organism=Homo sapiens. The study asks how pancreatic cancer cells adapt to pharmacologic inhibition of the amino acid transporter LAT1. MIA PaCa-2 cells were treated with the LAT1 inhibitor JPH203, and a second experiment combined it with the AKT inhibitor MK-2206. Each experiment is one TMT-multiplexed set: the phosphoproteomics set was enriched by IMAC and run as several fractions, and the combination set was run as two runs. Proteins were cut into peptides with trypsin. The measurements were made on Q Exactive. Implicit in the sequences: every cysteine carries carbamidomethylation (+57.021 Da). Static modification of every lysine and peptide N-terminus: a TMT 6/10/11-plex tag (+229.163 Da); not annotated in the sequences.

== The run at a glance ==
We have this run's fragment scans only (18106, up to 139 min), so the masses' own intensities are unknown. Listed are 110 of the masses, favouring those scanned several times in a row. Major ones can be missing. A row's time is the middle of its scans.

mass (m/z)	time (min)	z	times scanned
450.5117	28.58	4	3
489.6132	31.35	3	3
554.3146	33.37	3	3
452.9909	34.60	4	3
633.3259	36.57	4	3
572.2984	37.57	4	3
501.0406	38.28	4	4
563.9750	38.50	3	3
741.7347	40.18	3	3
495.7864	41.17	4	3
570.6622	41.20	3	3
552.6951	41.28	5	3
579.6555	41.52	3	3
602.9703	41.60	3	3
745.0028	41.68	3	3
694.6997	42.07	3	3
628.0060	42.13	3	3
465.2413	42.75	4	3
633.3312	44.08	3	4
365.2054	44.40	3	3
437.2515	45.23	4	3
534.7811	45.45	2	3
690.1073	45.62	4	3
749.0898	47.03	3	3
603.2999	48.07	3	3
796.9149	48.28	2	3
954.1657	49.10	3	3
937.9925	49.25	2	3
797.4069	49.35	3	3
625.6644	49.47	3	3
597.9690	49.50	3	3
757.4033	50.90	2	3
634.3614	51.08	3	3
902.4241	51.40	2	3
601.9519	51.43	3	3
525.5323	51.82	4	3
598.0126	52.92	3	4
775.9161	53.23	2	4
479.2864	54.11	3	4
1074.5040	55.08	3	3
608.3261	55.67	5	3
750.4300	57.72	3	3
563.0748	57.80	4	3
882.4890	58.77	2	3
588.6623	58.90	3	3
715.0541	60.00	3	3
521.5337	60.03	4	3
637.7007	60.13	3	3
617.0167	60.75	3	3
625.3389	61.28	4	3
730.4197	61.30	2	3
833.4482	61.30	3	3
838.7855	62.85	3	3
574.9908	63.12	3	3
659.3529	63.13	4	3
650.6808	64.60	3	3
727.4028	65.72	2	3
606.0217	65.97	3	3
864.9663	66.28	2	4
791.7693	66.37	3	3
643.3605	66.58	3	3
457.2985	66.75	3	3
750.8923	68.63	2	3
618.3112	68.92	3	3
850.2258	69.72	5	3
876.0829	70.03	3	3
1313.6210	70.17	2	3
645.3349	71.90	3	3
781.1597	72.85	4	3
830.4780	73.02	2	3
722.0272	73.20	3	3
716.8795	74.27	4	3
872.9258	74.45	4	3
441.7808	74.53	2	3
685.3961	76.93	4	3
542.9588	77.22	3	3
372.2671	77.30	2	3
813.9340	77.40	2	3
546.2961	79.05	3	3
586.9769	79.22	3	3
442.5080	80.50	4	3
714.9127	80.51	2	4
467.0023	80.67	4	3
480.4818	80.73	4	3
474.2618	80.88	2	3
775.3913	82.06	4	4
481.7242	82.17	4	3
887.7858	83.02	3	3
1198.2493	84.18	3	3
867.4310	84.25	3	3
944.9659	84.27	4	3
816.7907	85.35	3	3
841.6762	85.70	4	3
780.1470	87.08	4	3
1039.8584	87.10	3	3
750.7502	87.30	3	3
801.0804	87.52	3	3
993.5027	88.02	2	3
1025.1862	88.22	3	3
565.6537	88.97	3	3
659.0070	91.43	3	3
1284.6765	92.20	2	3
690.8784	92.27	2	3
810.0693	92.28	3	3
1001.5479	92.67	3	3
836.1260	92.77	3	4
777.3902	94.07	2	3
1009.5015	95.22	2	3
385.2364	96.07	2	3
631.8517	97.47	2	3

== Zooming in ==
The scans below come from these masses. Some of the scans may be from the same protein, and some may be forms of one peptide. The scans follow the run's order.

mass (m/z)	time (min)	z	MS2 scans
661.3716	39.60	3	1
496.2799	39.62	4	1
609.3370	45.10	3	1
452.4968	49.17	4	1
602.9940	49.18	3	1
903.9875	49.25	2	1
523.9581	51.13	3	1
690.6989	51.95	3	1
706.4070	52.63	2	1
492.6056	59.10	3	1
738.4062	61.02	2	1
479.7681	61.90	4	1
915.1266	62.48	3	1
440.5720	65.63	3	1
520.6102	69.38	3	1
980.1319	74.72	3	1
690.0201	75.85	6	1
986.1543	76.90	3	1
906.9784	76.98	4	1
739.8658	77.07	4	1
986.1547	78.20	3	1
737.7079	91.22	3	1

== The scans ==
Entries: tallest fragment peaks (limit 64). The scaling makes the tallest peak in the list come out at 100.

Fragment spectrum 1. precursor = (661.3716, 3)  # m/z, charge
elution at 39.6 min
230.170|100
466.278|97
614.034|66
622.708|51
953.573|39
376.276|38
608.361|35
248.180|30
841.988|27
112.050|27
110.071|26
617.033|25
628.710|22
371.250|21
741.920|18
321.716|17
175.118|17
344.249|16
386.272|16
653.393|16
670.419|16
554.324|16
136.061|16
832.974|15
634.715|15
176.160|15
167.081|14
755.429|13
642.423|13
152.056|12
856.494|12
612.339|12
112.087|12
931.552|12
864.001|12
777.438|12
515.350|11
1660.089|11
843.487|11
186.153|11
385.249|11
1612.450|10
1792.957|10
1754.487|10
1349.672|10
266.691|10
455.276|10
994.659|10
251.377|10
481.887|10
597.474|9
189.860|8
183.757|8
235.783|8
Match: RANVVTT(ph)PSTNRK
Conf.: 0.85
Other candidates: RANVVT(ph)TPSTNRK [0.15]
Too few site-determining ions to place the modification firmly.
What each peak is, assuming the first: 112.087 imm R-NH3, 230.170 intact tag, 266.691 y2++, 376.276 y1, 385.249 b5++, 386.272 b1, 466.278 y6++, 515.350 y2-NH3, 554.324 b3-NH3, 628.710 parent-H3PO4+++, 642.423 a4, 653.393 b4-NH3, 670.419 b4, 931.552 y6, 953.573 b7-H3PO4

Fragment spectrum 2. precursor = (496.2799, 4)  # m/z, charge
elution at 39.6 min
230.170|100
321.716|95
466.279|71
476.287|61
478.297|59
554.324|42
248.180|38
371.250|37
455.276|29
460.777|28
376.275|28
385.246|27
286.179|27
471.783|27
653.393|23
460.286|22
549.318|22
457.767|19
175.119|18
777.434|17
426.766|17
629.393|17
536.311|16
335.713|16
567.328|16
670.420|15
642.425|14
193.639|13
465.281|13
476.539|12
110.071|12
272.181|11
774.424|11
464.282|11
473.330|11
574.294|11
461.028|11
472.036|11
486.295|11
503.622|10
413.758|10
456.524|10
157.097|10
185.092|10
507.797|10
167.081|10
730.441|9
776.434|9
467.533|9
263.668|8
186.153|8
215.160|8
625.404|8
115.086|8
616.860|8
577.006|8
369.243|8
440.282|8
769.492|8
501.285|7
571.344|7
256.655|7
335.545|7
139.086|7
Same neutral mass as scan 1, in a different charge state and at about the same time. The peaks in common include that scan's b4, b5++, y1 and y6++.
Match: RANVVTT(ph)PSTNRK
Conf.: 0.60
Other candidates: RANVVT(ph)TPSTNRK [0.35]
Too few site-determining ions to place the modification firmly.
What each peak is, assuming the first: 193.639 b1++, 230.170 intact tag, 286.179 b3++, 335.713 b4++, 376.275 y1, 385.246 b5++, 426.766 b6-H2O++, 440.282 b2-NH3, 457.767 y6-NH3++, 466.279 y6++, 471.783 parent-H3PO4++++, 472.036 parent-H3PO4++++ isotope, 507.797 y7-H3PO4++, 554.324 b3-NH3, 629.393 y3-NH3, 642.425 a4, 653.393 b4-NH3, 670.420 b4, 730.441 y4-NH3, 769.492 b5

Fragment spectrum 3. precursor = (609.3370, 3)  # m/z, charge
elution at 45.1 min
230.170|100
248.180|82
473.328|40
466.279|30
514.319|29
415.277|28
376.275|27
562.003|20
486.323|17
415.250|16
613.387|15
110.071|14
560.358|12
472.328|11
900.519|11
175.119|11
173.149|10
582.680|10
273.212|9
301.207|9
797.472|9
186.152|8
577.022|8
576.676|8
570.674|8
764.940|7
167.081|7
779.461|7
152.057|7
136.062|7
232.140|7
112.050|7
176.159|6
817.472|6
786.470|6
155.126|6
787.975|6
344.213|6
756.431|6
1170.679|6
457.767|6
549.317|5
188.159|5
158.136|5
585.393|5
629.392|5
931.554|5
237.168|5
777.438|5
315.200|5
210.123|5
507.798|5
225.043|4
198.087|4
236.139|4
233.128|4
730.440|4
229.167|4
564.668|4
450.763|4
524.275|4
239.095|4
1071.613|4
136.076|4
Compared with scan 1, this peptide measures about 156.10 Da lighter. Shared peaks include that scan's y1, y6 and y6++. Moved by the same mass: scan 1's b4 to 514.319 (b3 here).
Match: ANVVTT(ph)PSTNRK
Conf.: 0.95
Other candidates: none
What each peak is: 230.170 intact tag, 273.212 a1, 301.207 b1, 315.200 y3-NH3++, 376.275 y1, 415.250 b2, 457.767 y6-NH3++, 466.279 y6++, 486.323 a3, 507.798 y7-H3PO4++, 514.319 b3, 576.676 parent-H3PO4+++, 585.393 a4, 613.387 b4, 629.392 y3-NH3, 730.440 y4-NH3, 797.472 b6-H3PO4, 817.472 y5-NH3, 931.554 y6

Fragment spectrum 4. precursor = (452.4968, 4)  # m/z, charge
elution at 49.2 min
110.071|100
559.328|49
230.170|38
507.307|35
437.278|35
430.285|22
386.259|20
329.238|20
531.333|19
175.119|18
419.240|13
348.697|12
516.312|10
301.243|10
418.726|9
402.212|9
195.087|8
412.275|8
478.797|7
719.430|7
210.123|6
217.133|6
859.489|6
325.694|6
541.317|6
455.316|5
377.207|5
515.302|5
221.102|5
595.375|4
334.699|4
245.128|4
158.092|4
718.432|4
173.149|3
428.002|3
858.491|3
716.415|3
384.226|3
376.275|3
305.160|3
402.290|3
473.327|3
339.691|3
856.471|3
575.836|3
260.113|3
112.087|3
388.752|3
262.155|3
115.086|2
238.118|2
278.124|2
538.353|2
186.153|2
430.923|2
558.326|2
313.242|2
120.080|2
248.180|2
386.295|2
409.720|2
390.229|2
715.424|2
Match: VTEHGT(ph)PKPFR
Conf.: 0.99
Other candidates: none
What each peak is: 110.071 imm H, 112.087 imm R-NH3, 120.080 imm F, 158.092 y1-NH3, 175.119 y1, 195.087 HG internal, 210.123 y3++, 217.133 PF-CO internal, 230.170 intact tag, 245.128 PF internal, 301.243 a1, 305.160 y2-NH3, 329.238 b1, 339.691 b4-H2O++, 348.697 b4++, 377.207 b5++, 388.752 y4++, 402.212 y3-NH3, 402.290 a2, 412.275 b2-H2O, 418.726 b6-H3PO4++, 419.240 y3, 428.002 parent-H3PO4++++, 430.285 b2, 437.278 y5++, 455.316 PK internal, 478.797 y6-H3PO4++, 507.307 y7-H3PO4++, 531.333 a3, 541.317 b3-H2O, 559.328 b3, 575.836 y8-H3PO4++

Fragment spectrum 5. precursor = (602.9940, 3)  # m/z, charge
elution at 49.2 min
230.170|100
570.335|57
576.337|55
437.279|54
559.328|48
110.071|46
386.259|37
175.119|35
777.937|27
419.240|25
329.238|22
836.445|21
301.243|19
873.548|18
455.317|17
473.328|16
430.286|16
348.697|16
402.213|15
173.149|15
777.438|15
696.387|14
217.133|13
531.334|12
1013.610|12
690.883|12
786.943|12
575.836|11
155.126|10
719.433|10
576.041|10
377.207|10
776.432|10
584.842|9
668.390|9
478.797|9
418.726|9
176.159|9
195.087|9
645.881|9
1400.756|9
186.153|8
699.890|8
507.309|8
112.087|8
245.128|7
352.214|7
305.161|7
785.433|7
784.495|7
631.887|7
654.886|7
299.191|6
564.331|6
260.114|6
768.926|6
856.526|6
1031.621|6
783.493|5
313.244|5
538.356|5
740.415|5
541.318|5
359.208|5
Same neutral mass as scan 4, at another charge and at about the same time. Recurring here: that scan's b1, b2, b3, b4++, b5++, y1, y3 and y5++.
Match: VTEHGT(ph)PKPFR
Conf.: 0.99
Other candidates: none
What each peak is: 110.071 imm H, 112.087 imm R-NH3, 175.119 y1, 195.087 HG internal, 217.133 PF-CO internal, 230.170 intact tag, 245.128 PF internal, 301.243 a1, 305.161 y2-NH3, 329.238 b1, 348.697 b4++, 377.207 b5++, 402.213 y3-NH3, 418.726 b6-H3PO4++, 419.240 y3, 430.286 b2, 437.279 y5++, 455.317 PK internal, 478.797 y6-H3PO4++, 507.309 y7-H3PO4++, 531.334 a3, 541.318 b3-H2O, 559.328 b3, 570.335 parent-H3PO4+++, 575.836 y8-H3PO4++, 645.881 b8-H3PO4++, 668.390 a4, 690.883 y10-H3PO4++, 696.387 b4, 836.445 b6-H3PO4, 856.526 y5-NH3, 873.548 y5, 1013.610 y7-H3PO4

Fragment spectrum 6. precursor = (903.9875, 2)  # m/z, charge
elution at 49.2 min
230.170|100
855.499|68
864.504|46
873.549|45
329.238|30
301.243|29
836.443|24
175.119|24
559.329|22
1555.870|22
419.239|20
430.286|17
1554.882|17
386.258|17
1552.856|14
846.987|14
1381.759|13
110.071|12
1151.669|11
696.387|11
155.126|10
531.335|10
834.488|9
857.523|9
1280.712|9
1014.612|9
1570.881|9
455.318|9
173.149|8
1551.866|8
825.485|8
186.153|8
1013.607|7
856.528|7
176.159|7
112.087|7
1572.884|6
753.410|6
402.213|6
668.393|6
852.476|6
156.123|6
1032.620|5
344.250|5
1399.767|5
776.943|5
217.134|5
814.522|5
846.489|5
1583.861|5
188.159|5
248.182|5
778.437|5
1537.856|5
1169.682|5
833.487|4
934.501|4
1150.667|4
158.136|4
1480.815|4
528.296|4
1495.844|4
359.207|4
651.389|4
Same neutral mass as scan 5, at another charge and at about the same time. Recurring here: scan 5's b1, b2, b3, b4, y1, y3 and y5.
Match: VTEHGT(ph)PKPFR
Conf.: 0.99
Other candidates: none
What each peak is: 110.071 imm H, 112.087 imm R-NH3, 175.119 y1, 230.170 intact tag, 301.243 a1, 329.238 b1, 402.213 y3-NH3, 419.239 y3, 430.286 b2, 531.335 a3, 559.329 b3, 668.393 a4, 696.387 b4, 753.410 b5, 836.443 b6-H3PO4, 856.528 y5-NH3, 873.549 y5, 1013.607 y7-H3PO4, 1014.612 y7-H3PO4 isotope, 1150.667 y8-H3PO4

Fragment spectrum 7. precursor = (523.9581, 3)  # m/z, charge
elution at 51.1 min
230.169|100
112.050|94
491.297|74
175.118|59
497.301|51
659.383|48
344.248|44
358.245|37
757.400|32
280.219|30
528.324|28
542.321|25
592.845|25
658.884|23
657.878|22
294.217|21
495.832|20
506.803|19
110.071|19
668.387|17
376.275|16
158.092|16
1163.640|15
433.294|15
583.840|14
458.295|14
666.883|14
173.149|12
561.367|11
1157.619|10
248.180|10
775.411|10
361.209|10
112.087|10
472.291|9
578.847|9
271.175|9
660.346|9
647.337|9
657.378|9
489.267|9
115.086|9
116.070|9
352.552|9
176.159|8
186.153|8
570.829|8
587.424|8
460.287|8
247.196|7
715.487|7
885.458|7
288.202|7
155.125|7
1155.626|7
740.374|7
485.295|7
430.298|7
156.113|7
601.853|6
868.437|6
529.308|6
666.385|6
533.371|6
Match: KQPMS(ph)ATLR
Conf.: 0.99
Other candidates: none
What each peak is: 112.087 imm R-NH3, 158.092 y1-NH3, 175.118 y1, 230.169 intact tag, 271.175 y2-NH3, 288.202 y2, 294.217 b1++, 358.245 b2++, 460.287 y4, 472.291 b4++, 491.297 parent-H3PO4+++, 506.803 b5-H3PO4++, 529.308 y5-H3PO4, 542.321 b6-H3PO4++, 587.424 b1, 592.845 b7-H3PO4++, 660.346 y6-H3PO4, 715.487 b2, 757.400 y7-H3PO4, 885.458 y8-H3PO4

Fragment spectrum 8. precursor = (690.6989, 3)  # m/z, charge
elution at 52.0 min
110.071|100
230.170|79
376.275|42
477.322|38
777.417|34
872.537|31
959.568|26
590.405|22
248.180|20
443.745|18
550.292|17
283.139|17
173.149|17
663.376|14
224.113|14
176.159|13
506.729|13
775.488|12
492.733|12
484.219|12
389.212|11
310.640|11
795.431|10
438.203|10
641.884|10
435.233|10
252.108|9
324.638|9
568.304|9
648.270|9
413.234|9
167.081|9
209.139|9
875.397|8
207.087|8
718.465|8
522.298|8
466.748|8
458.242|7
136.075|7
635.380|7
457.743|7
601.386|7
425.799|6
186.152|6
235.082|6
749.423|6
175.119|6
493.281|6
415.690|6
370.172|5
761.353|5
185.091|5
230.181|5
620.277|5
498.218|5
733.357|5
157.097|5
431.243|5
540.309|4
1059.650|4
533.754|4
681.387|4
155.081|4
Match: S(ph)NHLNHVSPGQLTK
Conf.: 0.99
Other candidates: none
What each peak is: 110.071 imm H, 155.081 PG internal, 157.097 SP-CO internal, 167.081 SP-H2O internal, 185.091 SP internal, 224.113 NH-CO internal, 230.170 intact tag, 252.108 NH internal, 283.139 PGQ internal, 324.638 b3++, 370.172 SPGQ internal, 376.275 y1, 389.212 b5-H3PO4++, 413.234 b2-H3PO4, 438.203 b5++, 457.743 b6-H3PO4++, 458.242 b6-H3PO4++ isotope, 477.322 y2, 498.218 b6-NH3++, 506.729 b6++, 550.292 b3-H3PO4, 590.405 y3, 620.277 a3, 648.270 b3, 663.376 b4-H3PO4, 718.465 y4, 733.357 a4, 761.353 b4, 775.488 y5, 777.417 b5-H3PO4, 872.537 y6, 875.397 b5, 959.568 y7

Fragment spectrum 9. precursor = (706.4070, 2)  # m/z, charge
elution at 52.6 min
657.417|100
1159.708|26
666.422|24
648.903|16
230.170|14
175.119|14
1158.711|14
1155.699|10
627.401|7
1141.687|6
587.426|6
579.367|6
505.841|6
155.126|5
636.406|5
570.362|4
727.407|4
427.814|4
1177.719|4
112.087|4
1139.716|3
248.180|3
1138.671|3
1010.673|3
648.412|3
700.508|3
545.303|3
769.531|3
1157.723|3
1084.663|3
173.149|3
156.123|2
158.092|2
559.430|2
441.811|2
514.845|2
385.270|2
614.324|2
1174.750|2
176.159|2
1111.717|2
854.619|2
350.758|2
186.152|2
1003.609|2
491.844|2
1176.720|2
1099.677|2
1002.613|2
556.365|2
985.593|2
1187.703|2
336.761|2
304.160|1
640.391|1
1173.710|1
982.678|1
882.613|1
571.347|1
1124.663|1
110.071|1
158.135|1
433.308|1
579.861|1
Match: KLS(ph)LQER
Conf.: 0.99
Other candidates: none
What each peak is: 112.087 imm R-NH3, 158.092 y1-NH3, 175.119 y1, 230.170 intact tag, 304.160 y2, 441.811 b4-H3PO4++, 505.841 b5-H3PO4++, 545.303 y4, 559.430 a1, 570.362 b6-H3PO4++, 587.426 b1, 614.324 y5-H3PO4, 657.417 parent-H3PO4++, 700.508 b2, 727.407 y6-H3PO4, 769.531 b3-H3PO4, 882.613 b4-H3PO4, 1010.673 b5-H3PO4, 1139.716 b6-H3PO4

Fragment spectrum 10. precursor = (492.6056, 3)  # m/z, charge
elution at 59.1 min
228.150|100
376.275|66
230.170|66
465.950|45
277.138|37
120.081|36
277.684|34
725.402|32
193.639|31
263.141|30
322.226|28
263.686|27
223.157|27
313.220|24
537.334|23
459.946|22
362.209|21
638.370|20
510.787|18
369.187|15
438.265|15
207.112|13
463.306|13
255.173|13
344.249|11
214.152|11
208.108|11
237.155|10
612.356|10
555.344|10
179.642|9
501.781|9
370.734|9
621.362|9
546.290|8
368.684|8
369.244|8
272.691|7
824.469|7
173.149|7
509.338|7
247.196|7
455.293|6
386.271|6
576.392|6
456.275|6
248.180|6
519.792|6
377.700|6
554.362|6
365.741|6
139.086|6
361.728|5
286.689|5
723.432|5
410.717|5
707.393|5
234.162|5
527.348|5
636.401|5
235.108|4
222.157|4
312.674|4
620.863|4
Match: RS(ph)VVSFDK
Conf.: 0.99
Other candidates: none
What each peak is: 120.081 imm F, 193.639 b1++, 207.112 SF-CO internal, 228.150 b2-H3PO4++, 230.170 intact tag, 235.108 SF internal, 277.138 b2++, 277.684 b3-H3PO4++, 370.734 b5-H3PO4++, 376.275 y1, 386.271 b1, 410.717 b5-H2O++, 455.293 b2-H3PO4, 459.946 parent-H3PO4+++, 501.781 b7-H3PO4++, 554.362 b3-H3PO4, 638.370 y3, 707.393 y4-H2O, 725.402 y4, 824.469 y5

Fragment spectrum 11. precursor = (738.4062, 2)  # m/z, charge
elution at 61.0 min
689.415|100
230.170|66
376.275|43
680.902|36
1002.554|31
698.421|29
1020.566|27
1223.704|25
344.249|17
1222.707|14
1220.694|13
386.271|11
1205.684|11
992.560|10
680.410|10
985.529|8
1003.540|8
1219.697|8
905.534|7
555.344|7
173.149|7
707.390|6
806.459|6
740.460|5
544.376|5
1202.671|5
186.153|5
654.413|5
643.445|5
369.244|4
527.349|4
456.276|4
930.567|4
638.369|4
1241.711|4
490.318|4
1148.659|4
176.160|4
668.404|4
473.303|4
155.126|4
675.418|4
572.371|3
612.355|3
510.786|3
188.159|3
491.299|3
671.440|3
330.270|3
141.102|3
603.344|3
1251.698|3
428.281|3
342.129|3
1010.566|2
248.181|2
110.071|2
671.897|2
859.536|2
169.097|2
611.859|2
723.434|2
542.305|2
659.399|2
Same neutral mass as scan 10, at another charge, but 2 min later. A modification may sit on another residue here, which would move the fragments between the two sites. The peaks in common include scan 10's b1, y1 and y3.
Match: RSVVS(ph)FDK
Conf.: 0.99
Other candidates: none
What each peak is: 230.170 intact tag, 376.275 y1, 386.271 b1, 456.276 b2-NH3, 473.303 b2, 491.299 y2, 544.376 a3, 555.344 b3-NH3, 572.371 b3, 638.369 y3, 643.445 a4, 654.413 b4-NH3, 671.440 b4, 689.415 parent-H3PO4++, 707.390 y4-H3PO4, 740.460 b5-H3PO4, 806.459 y5-H3PO4, 905.534 y6-H3PO4, 992.560 y7-H3PO4, 1002.554 b7-H3PO4

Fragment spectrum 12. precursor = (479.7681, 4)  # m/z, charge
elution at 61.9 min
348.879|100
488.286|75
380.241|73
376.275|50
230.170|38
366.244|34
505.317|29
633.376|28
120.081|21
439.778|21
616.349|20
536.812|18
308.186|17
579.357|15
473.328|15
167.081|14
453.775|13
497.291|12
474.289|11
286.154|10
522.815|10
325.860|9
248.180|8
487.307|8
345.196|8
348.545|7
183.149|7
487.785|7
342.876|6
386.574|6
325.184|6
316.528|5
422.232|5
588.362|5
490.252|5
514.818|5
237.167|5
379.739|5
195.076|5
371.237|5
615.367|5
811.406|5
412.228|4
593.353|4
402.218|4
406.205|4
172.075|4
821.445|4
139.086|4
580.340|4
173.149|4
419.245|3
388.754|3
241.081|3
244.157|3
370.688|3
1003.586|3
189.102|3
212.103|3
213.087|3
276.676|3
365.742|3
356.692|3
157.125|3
Match: DGKFS(ph)PIQEK
Conf.: 0.99
Other candidates: none
What each peak is: 120.081 imm F, 230.170 intact tag, 244.157 y2-H2O++, 308.186 y3-H2O++, 345.196 b1, 371.237 b3-H2O++, 376.275 y1, 380.241 b3++, 402.218 b2, 453.775 b4++, 487.307 y2-H2O, 488.286 y2-NH3, 505.317 y2, 536.812 b6-H3PO4++, 593.353 b7-H3PO4++, 615.367 y3-H2O, 616.349 y3-NH3, 633.376 y3

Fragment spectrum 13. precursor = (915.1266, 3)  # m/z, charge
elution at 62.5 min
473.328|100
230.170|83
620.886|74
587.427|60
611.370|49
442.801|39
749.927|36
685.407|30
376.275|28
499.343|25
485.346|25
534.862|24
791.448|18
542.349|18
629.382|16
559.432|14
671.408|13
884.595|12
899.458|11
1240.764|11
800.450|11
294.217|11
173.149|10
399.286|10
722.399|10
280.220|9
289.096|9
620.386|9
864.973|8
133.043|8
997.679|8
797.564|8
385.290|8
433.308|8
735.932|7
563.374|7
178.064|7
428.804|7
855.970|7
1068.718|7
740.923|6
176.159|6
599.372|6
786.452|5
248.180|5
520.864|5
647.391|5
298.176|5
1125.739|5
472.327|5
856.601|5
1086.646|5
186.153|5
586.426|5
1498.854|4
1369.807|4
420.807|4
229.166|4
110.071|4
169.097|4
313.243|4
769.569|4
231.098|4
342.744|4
Match: KPLSLAGDEETECQSS(ph)PK
Conf.: 0.85
Other candidates: none
What each peak is: 133.043 imm C(cam), 230.170 intact tag, 231.098 ET internal, 289.096 CQ internal, 294.217 b1++, 298.176 PLS internal, 342.744 b2++, 376.275 y1, 399.286 b3++, 442.801 b4++, 473.328 y2, 499.343 b5++, 534.862 b6++, 542.349 y3-H3PO4, 559.432 a1, 563.374 b7++, 587.427 b1, 620.886 b8++, 629.382 y4-H3PO4, 685.407 b9++, 740.923 b10-H2O++, 749.927 b10++, 769.569 a3, 791.448 b11-H2O++, 797.564 b3, 800.450 b11++, 855.970 b12-H2O++, 856.601 a4, 864.973 b12++, 884.595 b4, 997.679 b5, 1068.718 b6, 1125.739 b7, 1240.764 b8, 1369.807 b9, 1498.854 b10

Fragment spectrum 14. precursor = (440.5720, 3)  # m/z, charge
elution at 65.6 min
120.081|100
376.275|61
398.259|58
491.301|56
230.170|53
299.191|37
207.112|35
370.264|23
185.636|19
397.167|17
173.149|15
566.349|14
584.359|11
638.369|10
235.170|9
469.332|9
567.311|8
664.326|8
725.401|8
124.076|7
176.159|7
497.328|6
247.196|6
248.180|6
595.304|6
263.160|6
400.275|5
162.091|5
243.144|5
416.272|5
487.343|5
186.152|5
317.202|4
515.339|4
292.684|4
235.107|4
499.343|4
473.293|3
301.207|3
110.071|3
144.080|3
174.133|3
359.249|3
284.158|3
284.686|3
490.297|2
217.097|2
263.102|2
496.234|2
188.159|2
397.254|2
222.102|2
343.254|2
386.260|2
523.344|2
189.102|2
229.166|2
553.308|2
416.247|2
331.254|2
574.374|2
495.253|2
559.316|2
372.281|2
Compared with scan 10, the neutral mass is about 156.10 Da lighter. The peaks in common include scan 10's y1, y3 and y4.
Match: S(ph)VVSFDK
Conf.: 0.99
Other candidates: none
What each peak is: 120.081 imm F, 207.112 SF-CO internal, 217.097 SF-H2O internal, 230.170 intact tag, 235.107 SF internal, 263.102 FD internal, 359.249 y1-NH3, 376.275 y1, 397.167 b1, 398.259 b2-H3PO4, 473.293 y2-H2O, 491.301 y2, 496.234 b2, 497.328 b3-H3PO4, 567.311 a3, 584.359 b4-H3PO4, 595.304 b3, 638.369 y3, 664.326 b4-H2O, 725.401 y4

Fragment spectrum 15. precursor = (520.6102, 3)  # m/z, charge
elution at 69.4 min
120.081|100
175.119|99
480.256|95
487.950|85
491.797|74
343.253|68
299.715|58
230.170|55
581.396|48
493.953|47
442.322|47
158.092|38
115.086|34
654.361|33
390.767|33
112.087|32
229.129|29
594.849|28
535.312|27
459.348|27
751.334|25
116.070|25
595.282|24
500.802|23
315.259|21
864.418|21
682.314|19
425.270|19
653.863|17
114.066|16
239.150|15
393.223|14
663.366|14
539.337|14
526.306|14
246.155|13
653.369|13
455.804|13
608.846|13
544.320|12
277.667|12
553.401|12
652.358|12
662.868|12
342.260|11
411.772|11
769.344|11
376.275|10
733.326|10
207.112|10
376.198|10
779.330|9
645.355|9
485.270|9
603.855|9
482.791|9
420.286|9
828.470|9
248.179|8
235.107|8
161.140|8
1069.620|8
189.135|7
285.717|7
Match: LVRLS(ph)SDSFAR
Conf.: 0.98
Other candidates: none
What each peak is: 112.087 imm R-NH3, 120.081 imm F, 158.092 y1-NH3, 175.119 y1, 207.112 SF-CO internal, 229.129 y2-NH3, 230.170 intact tag, 235.107 SF internal, 246.155 y2, 299.715 b3++, 315.259 a1, 343.253 b1, 376.198 y3-NH3, 390.767 b5-H3PO4++, 393.223 y3, 442.322 b2, 480.256 y4, 487.950 parent-H3PO4+++, 491.797 b7-H3PO4++, 535.312 b8-H3PO4++, 581.396 b3-NH3, 595.282 y5, 608.846 b9-H3PO4++, 682.314 y6, 751.334 y7-H3PO4, 864.418 y8-H3PO4, 1069.620 b8-H3PO4

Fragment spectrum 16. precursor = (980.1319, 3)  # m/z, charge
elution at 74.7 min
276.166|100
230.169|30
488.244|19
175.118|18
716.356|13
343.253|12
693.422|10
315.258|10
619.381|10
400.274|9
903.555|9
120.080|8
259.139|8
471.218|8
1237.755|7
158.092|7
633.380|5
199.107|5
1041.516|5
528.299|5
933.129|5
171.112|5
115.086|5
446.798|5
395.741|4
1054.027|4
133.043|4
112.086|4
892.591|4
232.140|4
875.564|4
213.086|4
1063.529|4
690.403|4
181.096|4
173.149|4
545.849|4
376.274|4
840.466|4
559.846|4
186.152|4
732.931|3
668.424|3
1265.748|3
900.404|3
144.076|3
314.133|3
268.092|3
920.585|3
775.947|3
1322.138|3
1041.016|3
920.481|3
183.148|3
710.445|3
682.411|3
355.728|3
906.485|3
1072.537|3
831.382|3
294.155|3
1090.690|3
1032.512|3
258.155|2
Match: LGPGRPLPTFPTSECTS(ph)DVEPDTR
Conf.: 0.80
Other candidates: LGPGRPLPTFPTSECT(ph)SDVEPDTR [0.20]
Too few site-determining ions to place the modification firmly.
What each peak is, assuming the first: 112.086 imm R-NH3, 120.080 imm F, 133.043 imm C(cam), 158.092 y1-NH3, 171.112 PT-CO internal, 175.118 y1, 181.096 PT-H2O internal, 199.107 PT internal, 213.086 PD internal, 230.169 intact tag, 258.155 y2-H2O, 259.139 y2-NH3, 276.166 y2, 314.133 PDT internal, 315.258 a1, 343.253 b1, 355.728 b5++, 395.741 b6-NH3++, 400.274 b2, 471.218 y4-NH3, 488.244 y4, 559.846 b9++, 633.380 b10++, 693.422 b5-NH3, 710.445 b5, 716.356 y6, 775.947 b13++, 831.382 y7, 840.466 b14++, 892.591 a7, 900.404 y8-H3PO4, 903.555 b7-NH3, 920.481 b15++, 920.585 b7, 1237.755 a10, 1265.748 b10

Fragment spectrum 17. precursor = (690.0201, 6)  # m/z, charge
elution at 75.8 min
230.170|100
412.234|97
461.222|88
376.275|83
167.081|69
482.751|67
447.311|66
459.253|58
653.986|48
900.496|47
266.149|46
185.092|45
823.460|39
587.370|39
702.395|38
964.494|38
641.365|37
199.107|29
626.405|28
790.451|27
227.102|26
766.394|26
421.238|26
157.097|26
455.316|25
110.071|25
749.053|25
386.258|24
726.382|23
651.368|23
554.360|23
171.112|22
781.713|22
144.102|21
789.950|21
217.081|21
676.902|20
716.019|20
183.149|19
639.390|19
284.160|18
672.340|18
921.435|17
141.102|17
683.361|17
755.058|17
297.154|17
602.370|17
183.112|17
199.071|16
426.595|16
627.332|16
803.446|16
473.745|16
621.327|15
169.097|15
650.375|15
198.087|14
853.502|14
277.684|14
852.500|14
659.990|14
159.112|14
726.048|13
Match: unknown

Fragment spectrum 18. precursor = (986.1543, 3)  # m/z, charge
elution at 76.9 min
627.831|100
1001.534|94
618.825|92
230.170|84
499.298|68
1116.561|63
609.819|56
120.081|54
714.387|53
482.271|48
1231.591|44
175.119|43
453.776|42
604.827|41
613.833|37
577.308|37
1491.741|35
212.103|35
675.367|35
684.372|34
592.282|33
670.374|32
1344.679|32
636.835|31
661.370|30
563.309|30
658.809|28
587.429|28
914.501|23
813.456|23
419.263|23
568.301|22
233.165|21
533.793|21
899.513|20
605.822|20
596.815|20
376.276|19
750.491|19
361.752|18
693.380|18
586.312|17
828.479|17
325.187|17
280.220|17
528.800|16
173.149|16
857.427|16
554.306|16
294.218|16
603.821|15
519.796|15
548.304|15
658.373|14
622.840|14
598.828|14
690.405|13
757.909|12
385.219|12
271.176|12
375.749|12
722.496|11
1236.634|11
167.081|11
Match: KYSS(ph)CSTIFLDDSTVSQPNLR
Conf.: 0.90
Other candidates: KYS(ph)SCSTIFLDDSTVSQPNLR [0.05]
Too few site-determining ions to place the modification firmly.
What each peak is, assuming the first: 120.081 imm F, 175.119 y1, 212.103 PN internal, 230.170 intact tag, 271.176 y2-NH3, 294.218 b1++, 325.187 PNL internal, 375.749 b2++, 385.219 y3-NH3, 419.263 b3++, 453.776 b4-H3PO4++, 482.271 y4-NH3, 499.298 y4, 533.793 b5-H3PO4++, 577.308 b6-H3PO4++, 587.429 b1, 627.831 b7-H3PO4++, 684.372 b8-H3PO4++, 714.387 y6, 722.496 a2, 750.491 b2, 757.909 b9-H3PO4++, 813.456 y7, 914.501 y8, 1001.534 y9, 1116.561 y10, 1231.591 y11, 1344.679 y12, 1491.741 y13

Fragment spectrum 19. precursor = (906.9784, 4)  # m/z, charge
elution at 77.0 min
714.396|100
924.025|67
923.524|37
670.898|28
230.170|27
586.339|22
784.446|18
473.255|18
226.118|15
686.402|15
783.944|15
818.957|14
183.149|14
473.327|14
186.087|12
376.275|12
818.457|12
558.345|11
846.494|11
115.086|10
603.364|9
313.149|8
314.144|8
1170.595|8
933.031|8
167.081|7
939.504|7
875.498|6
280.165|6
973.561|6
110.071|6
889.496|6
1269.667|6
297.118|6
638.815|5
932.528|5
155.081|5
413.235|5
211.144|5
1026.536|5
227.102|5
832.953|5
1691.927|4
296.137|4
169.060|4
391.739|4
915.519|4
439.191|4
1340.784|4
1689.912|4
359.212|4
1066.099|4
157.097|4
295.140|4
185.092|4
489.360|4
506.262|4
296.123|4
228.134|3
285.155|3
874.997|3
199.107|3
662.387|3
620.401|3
Match: ENLQPQSSGVQGQVPIS(ph)PEPLQRPEMLK
Conf.: 0.99
Other candidates: none
What each peak is: 157.097 GV internal, 183.149 PI-CO internal, 186.087 QG internal, 199.107 PE-CO internal, 211.144 PI internal, 226.118 QP internal, 227.102 PE internal, 228.134 NL internal, 230.170 intact tag, 285.155 GVQ internal, 295.140 PQS-H2O internal, 313.149 PQS internal, 314.144 QGQ internal, 359.212 b1, 376.275 y1, 473.255 b2, 489.360 y2, 558.345 a3, 586.339 b3, 603.364 y3-NH3, 620.401 y3, 662.387 y9-NH3++, 670.898 y9++, 686.402 a4, 714.396 b4, 783.944 y11++, 784.446 y11++ isotope, 818.457 y12-H3PO4++, 818.957 y12-H3PO4++ isotope, 846.494 y5, 874.997 y13-H3PO4++, 875.498 y13-H3PO4++ isotope, 923.524 y14-H3PO4++, 924.025 y14-H3PO4++ isotope, 939.504 b6, 1026.536 b7, 1170.595 b9, 1269.667 b10, 1340.784 y9

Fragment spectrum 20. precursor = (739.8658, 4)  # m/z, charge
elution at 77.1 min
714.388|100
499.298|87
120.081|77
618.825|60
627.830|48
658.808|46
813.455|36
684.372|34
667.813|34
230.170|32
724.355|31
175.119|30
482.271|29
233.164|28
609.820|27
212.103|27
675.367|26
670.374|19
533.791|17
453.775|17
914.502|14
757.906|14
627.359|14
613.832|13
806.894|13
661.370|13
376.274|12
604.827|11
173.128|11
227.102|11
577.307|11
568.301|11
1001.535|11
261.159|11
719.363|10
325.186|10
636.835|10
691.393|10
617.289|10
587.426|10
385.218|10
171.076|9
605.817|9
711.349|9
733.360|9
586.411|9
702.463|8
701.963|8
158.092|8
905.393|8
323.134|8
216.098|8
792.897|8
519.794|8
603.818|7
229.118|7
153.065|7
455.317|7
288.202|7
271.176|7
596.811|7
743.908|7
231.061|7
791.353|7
Same neutral mass as scan 18, at another charge and at about the same time. A modification may sit on another residue here, which would move the fragments between the two sites. Shared peaks include that scan's b1, y1, y4, y6, y7, y8 and y9.
Match: KYS(ph)SCSTIFLDDSTVSQPNLR
Conf.: 0.55
Other candidates: KYSS(ph)CSTIFLDDSTVSQPNLR [0.40]
Too few site-determining ions to place the modification firmly.
What each peak is, assuming the first: 120.081 imm F, 158.092 y1-NH3, 175.119 y1, 212.103 PN internal, 216.098 SQ internal, 229.118 LD internal, 230.170 intact tag, 231.061 DD internal, 233.164 IF-CO internal, 261.159 IF internal, 271.176 y2-NH3, 288.202 y2, 325.186 PNL internal, 385.218 y3-NH3, 453.775 b4-H3PO4++, 482.271 y4-NH3, 499.298 y4, 533.791 b5-H3PO4++, 577.307 b6-H3PO4++, 587.426 b1, 617.289 b6-H2O++, 627.359 y5, 627.830 b7-H3PO4++, 667.813 b7-H2O++, 684.372 b8-H3PO4++, 714.388 y6, 724.355 b8-H2O++, 733.360 b8++, 757.906 b9-H3PO4++, 806.894 b9++, 813.455 y7, 914.502 y8, 1001.535 y9

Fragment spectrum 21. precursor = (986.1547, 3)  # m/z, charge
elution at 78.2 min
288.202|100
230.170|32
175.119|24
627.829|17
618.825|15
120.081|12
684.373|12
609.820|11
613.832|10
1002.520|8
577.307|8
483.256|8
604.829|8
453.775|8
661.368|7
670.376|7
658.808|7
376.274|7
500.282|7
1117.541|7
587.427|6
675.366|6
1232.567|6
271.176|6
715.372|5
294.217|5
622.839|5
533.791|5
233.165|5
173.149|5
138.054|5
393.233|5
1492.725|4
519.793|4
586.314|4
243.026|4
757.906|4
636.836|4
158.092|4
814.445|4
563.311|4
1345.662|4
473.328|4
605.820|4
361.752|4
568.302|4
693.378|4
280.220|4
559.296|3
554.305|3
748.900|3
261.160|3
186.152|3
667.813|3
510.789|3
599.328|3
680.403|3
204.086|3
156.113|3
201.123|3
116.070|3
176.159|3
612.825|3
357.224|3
The same precursor as scan 18. A modification may sit on another residue here, which would move the fragments between the two sites. Recurring here: scan 18's b1, b1++ and y1.
Match: KYS(ph)SCSTIFLDDSTVSQPNLR
Conf.: 0.55
Other candidates: KYSS(ph)CSTIFLDDSTVSQPNLR [0.40]
Too few site-determining ions to place the modification firmly.
What each peak is, assuming the first: 120.081 imm F, 158.092 y1-NH3, 175.119 y1, 201.123 TV internal, 230.170 intact tag, 233.165 IF-CO internal, 261.160 IF internal, 271.176 y2-NH3, 288.202 y2, 294.217 b1++, 453.775 b4-H3PO4++, 533.791 b5-H3PO4++, 577.307 b6-H3PO4++, 587.427 b1, 627.829 b7-H3PO4++, 667.813 b7-H2O++, 684.373 b8-H3PO4++, 757.906 b9-H3PO4++, 814.445 b10-H3PO4++

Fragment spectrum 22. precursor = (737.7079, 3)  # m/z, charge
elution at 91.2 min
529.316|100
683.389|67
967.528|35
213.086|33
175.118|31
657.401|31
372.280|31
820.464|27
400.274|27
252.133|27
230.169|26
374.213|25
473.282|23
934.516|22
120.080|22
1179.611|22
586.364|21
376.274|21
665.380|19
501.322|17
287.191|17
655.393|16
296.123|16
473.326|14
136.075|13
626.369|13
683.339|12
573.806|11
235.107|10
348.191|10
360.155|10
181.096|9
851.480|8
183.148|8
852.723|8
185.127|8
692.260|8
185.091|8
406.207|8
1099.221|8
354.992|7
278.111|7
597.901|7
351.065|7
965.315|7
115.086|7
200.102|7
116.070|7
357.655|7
Match: GLEPGPAT(ph)PDFYALVAQR
Conf.: 0.99
Other candidates: none
What each peak is: 120.080 imm F, 136.075 imm Y, 175.118 y1, 185.091 PD-CO internal, 185.127 AL internal, 200.102 AQ internal, 213.086 PD internal, 230.169 intact tag, 235.107 YA internal, 252.133 PGP internal, 287.191 b1, 348.191 YAL internal, 360.155 PDF internal, 372.280 a2, 374.213 y3, 400.274 b2, 473.282 y4, 501.322 a3, 529.316 b3, 586.364 y5, 626.369 b4, 655.393 a5, 657.401 y6, 665.380 b5-H2O, 683.389 b5, 820.464 y7, 851.480 b7, 934.516 b8-H3PO4, 967.528 y8, 1179.611 y10

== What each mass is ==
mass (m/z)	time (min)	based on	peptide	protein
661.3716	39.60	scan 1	RANVVTT(ph)PSTNRK (site uncertain)	ANKHD1
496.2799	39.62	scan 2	RANVVTT(ph)PSTNRK (site uncertain)	ANKHD1
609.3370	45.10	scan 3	ANVVTT(ph)PSTNRK	ANKHD1
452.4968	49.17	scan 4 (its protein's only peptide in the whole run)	VTEHGT(ph)PKPFR	ARHGEF12 (rests on one peptide)
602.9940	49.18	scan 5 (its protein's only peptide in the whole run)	VTEHGT(ph)PKPFR	ARHGEF12 (rests on one peptide)
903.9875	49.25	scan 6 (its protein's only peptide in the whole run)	VTEHGT(ph)PKPFR	ARHGEF12 (rests on one peptide)
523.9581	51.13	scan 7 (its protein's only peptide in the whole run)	KQPMS(ph)ATLR	SFR1 (rests on one peptide)
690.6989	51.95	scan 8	S(ph)NHLNHVSPGQLTK	CCNYL1
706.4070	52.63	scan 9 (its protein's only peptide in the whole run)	KLS(ph)LQER	CAMKK2 (or a close relative) (rests on one peptide)
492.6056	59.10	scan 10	RS(ph)VVSFDK	SAFB
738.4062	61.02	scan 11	RSVVS(ph)FDK	SAFB
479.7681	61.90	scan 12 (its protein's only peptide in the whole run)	DGKFS(ph)PIQEK	BUB1 (rests on one peptide)
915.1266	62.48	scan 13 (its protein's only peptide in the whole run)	KPLSLAGDEETECQSS(ph)PK	TRPT1 (rests on one peptide)
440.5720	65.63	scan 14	S(ph)VVSFDK	SAFB
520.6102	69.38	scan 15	LVRLS(ph)SDSFAR	BCL2L12
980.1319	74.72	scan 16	LGPGRPLPTFPTSECTS(ph)DVEPDTR (site uncertain)	DDX54
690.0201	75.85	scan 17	unknown	-
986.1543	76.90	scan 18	KYSS(ph)CSTIFLDDSTVSQPNLR (site uncertain)	CCNYL1
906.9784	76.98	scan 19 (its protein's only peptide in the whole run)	ENLQPQSSGVQGQVPIS(ph)PEPLQRPEMLK	CUEDC2 (rests on one peptide)
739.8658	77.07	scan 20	KYS(ph)SCSTIFLDDSTVSQPNLR (site uncertain)	CCNYL1
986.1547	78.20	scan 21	KYS(ph)SCSTIFLDDSTVSQPNLR (site uncertain)	CCNYL1
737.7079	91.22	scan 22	GLEPGPAT(ph)PDFYALVAQR	BCL2L12

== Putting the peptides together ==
- Scans 1, 2 and 3: 2 peptides of Ankyrin repeat and KH domain-containing protein 1 (ANKHD1, Q8IWZ3). These scans cover residues 1532-1544 of its 2542 residues.
- Scans 8, 18, 20 and 21: 2 peptides of Cyclin-Y-like protein 1 (CCNYL1, Q8N7R7). These scans cover residues 105-139 of its 359 residues.
- Scans 10, 11 and 14: 2 peptides of Scaffold attachment factor B1 (SAFB, Q15424). These scans cover residues 600-607 of its 915 residues.
- Scans 15 and 22: 2 peptides of Bcl-2-like protein 12 (BCL2L12, Q9HB09). These scans cover residues 80-97 and 154-164 of its 250 residues.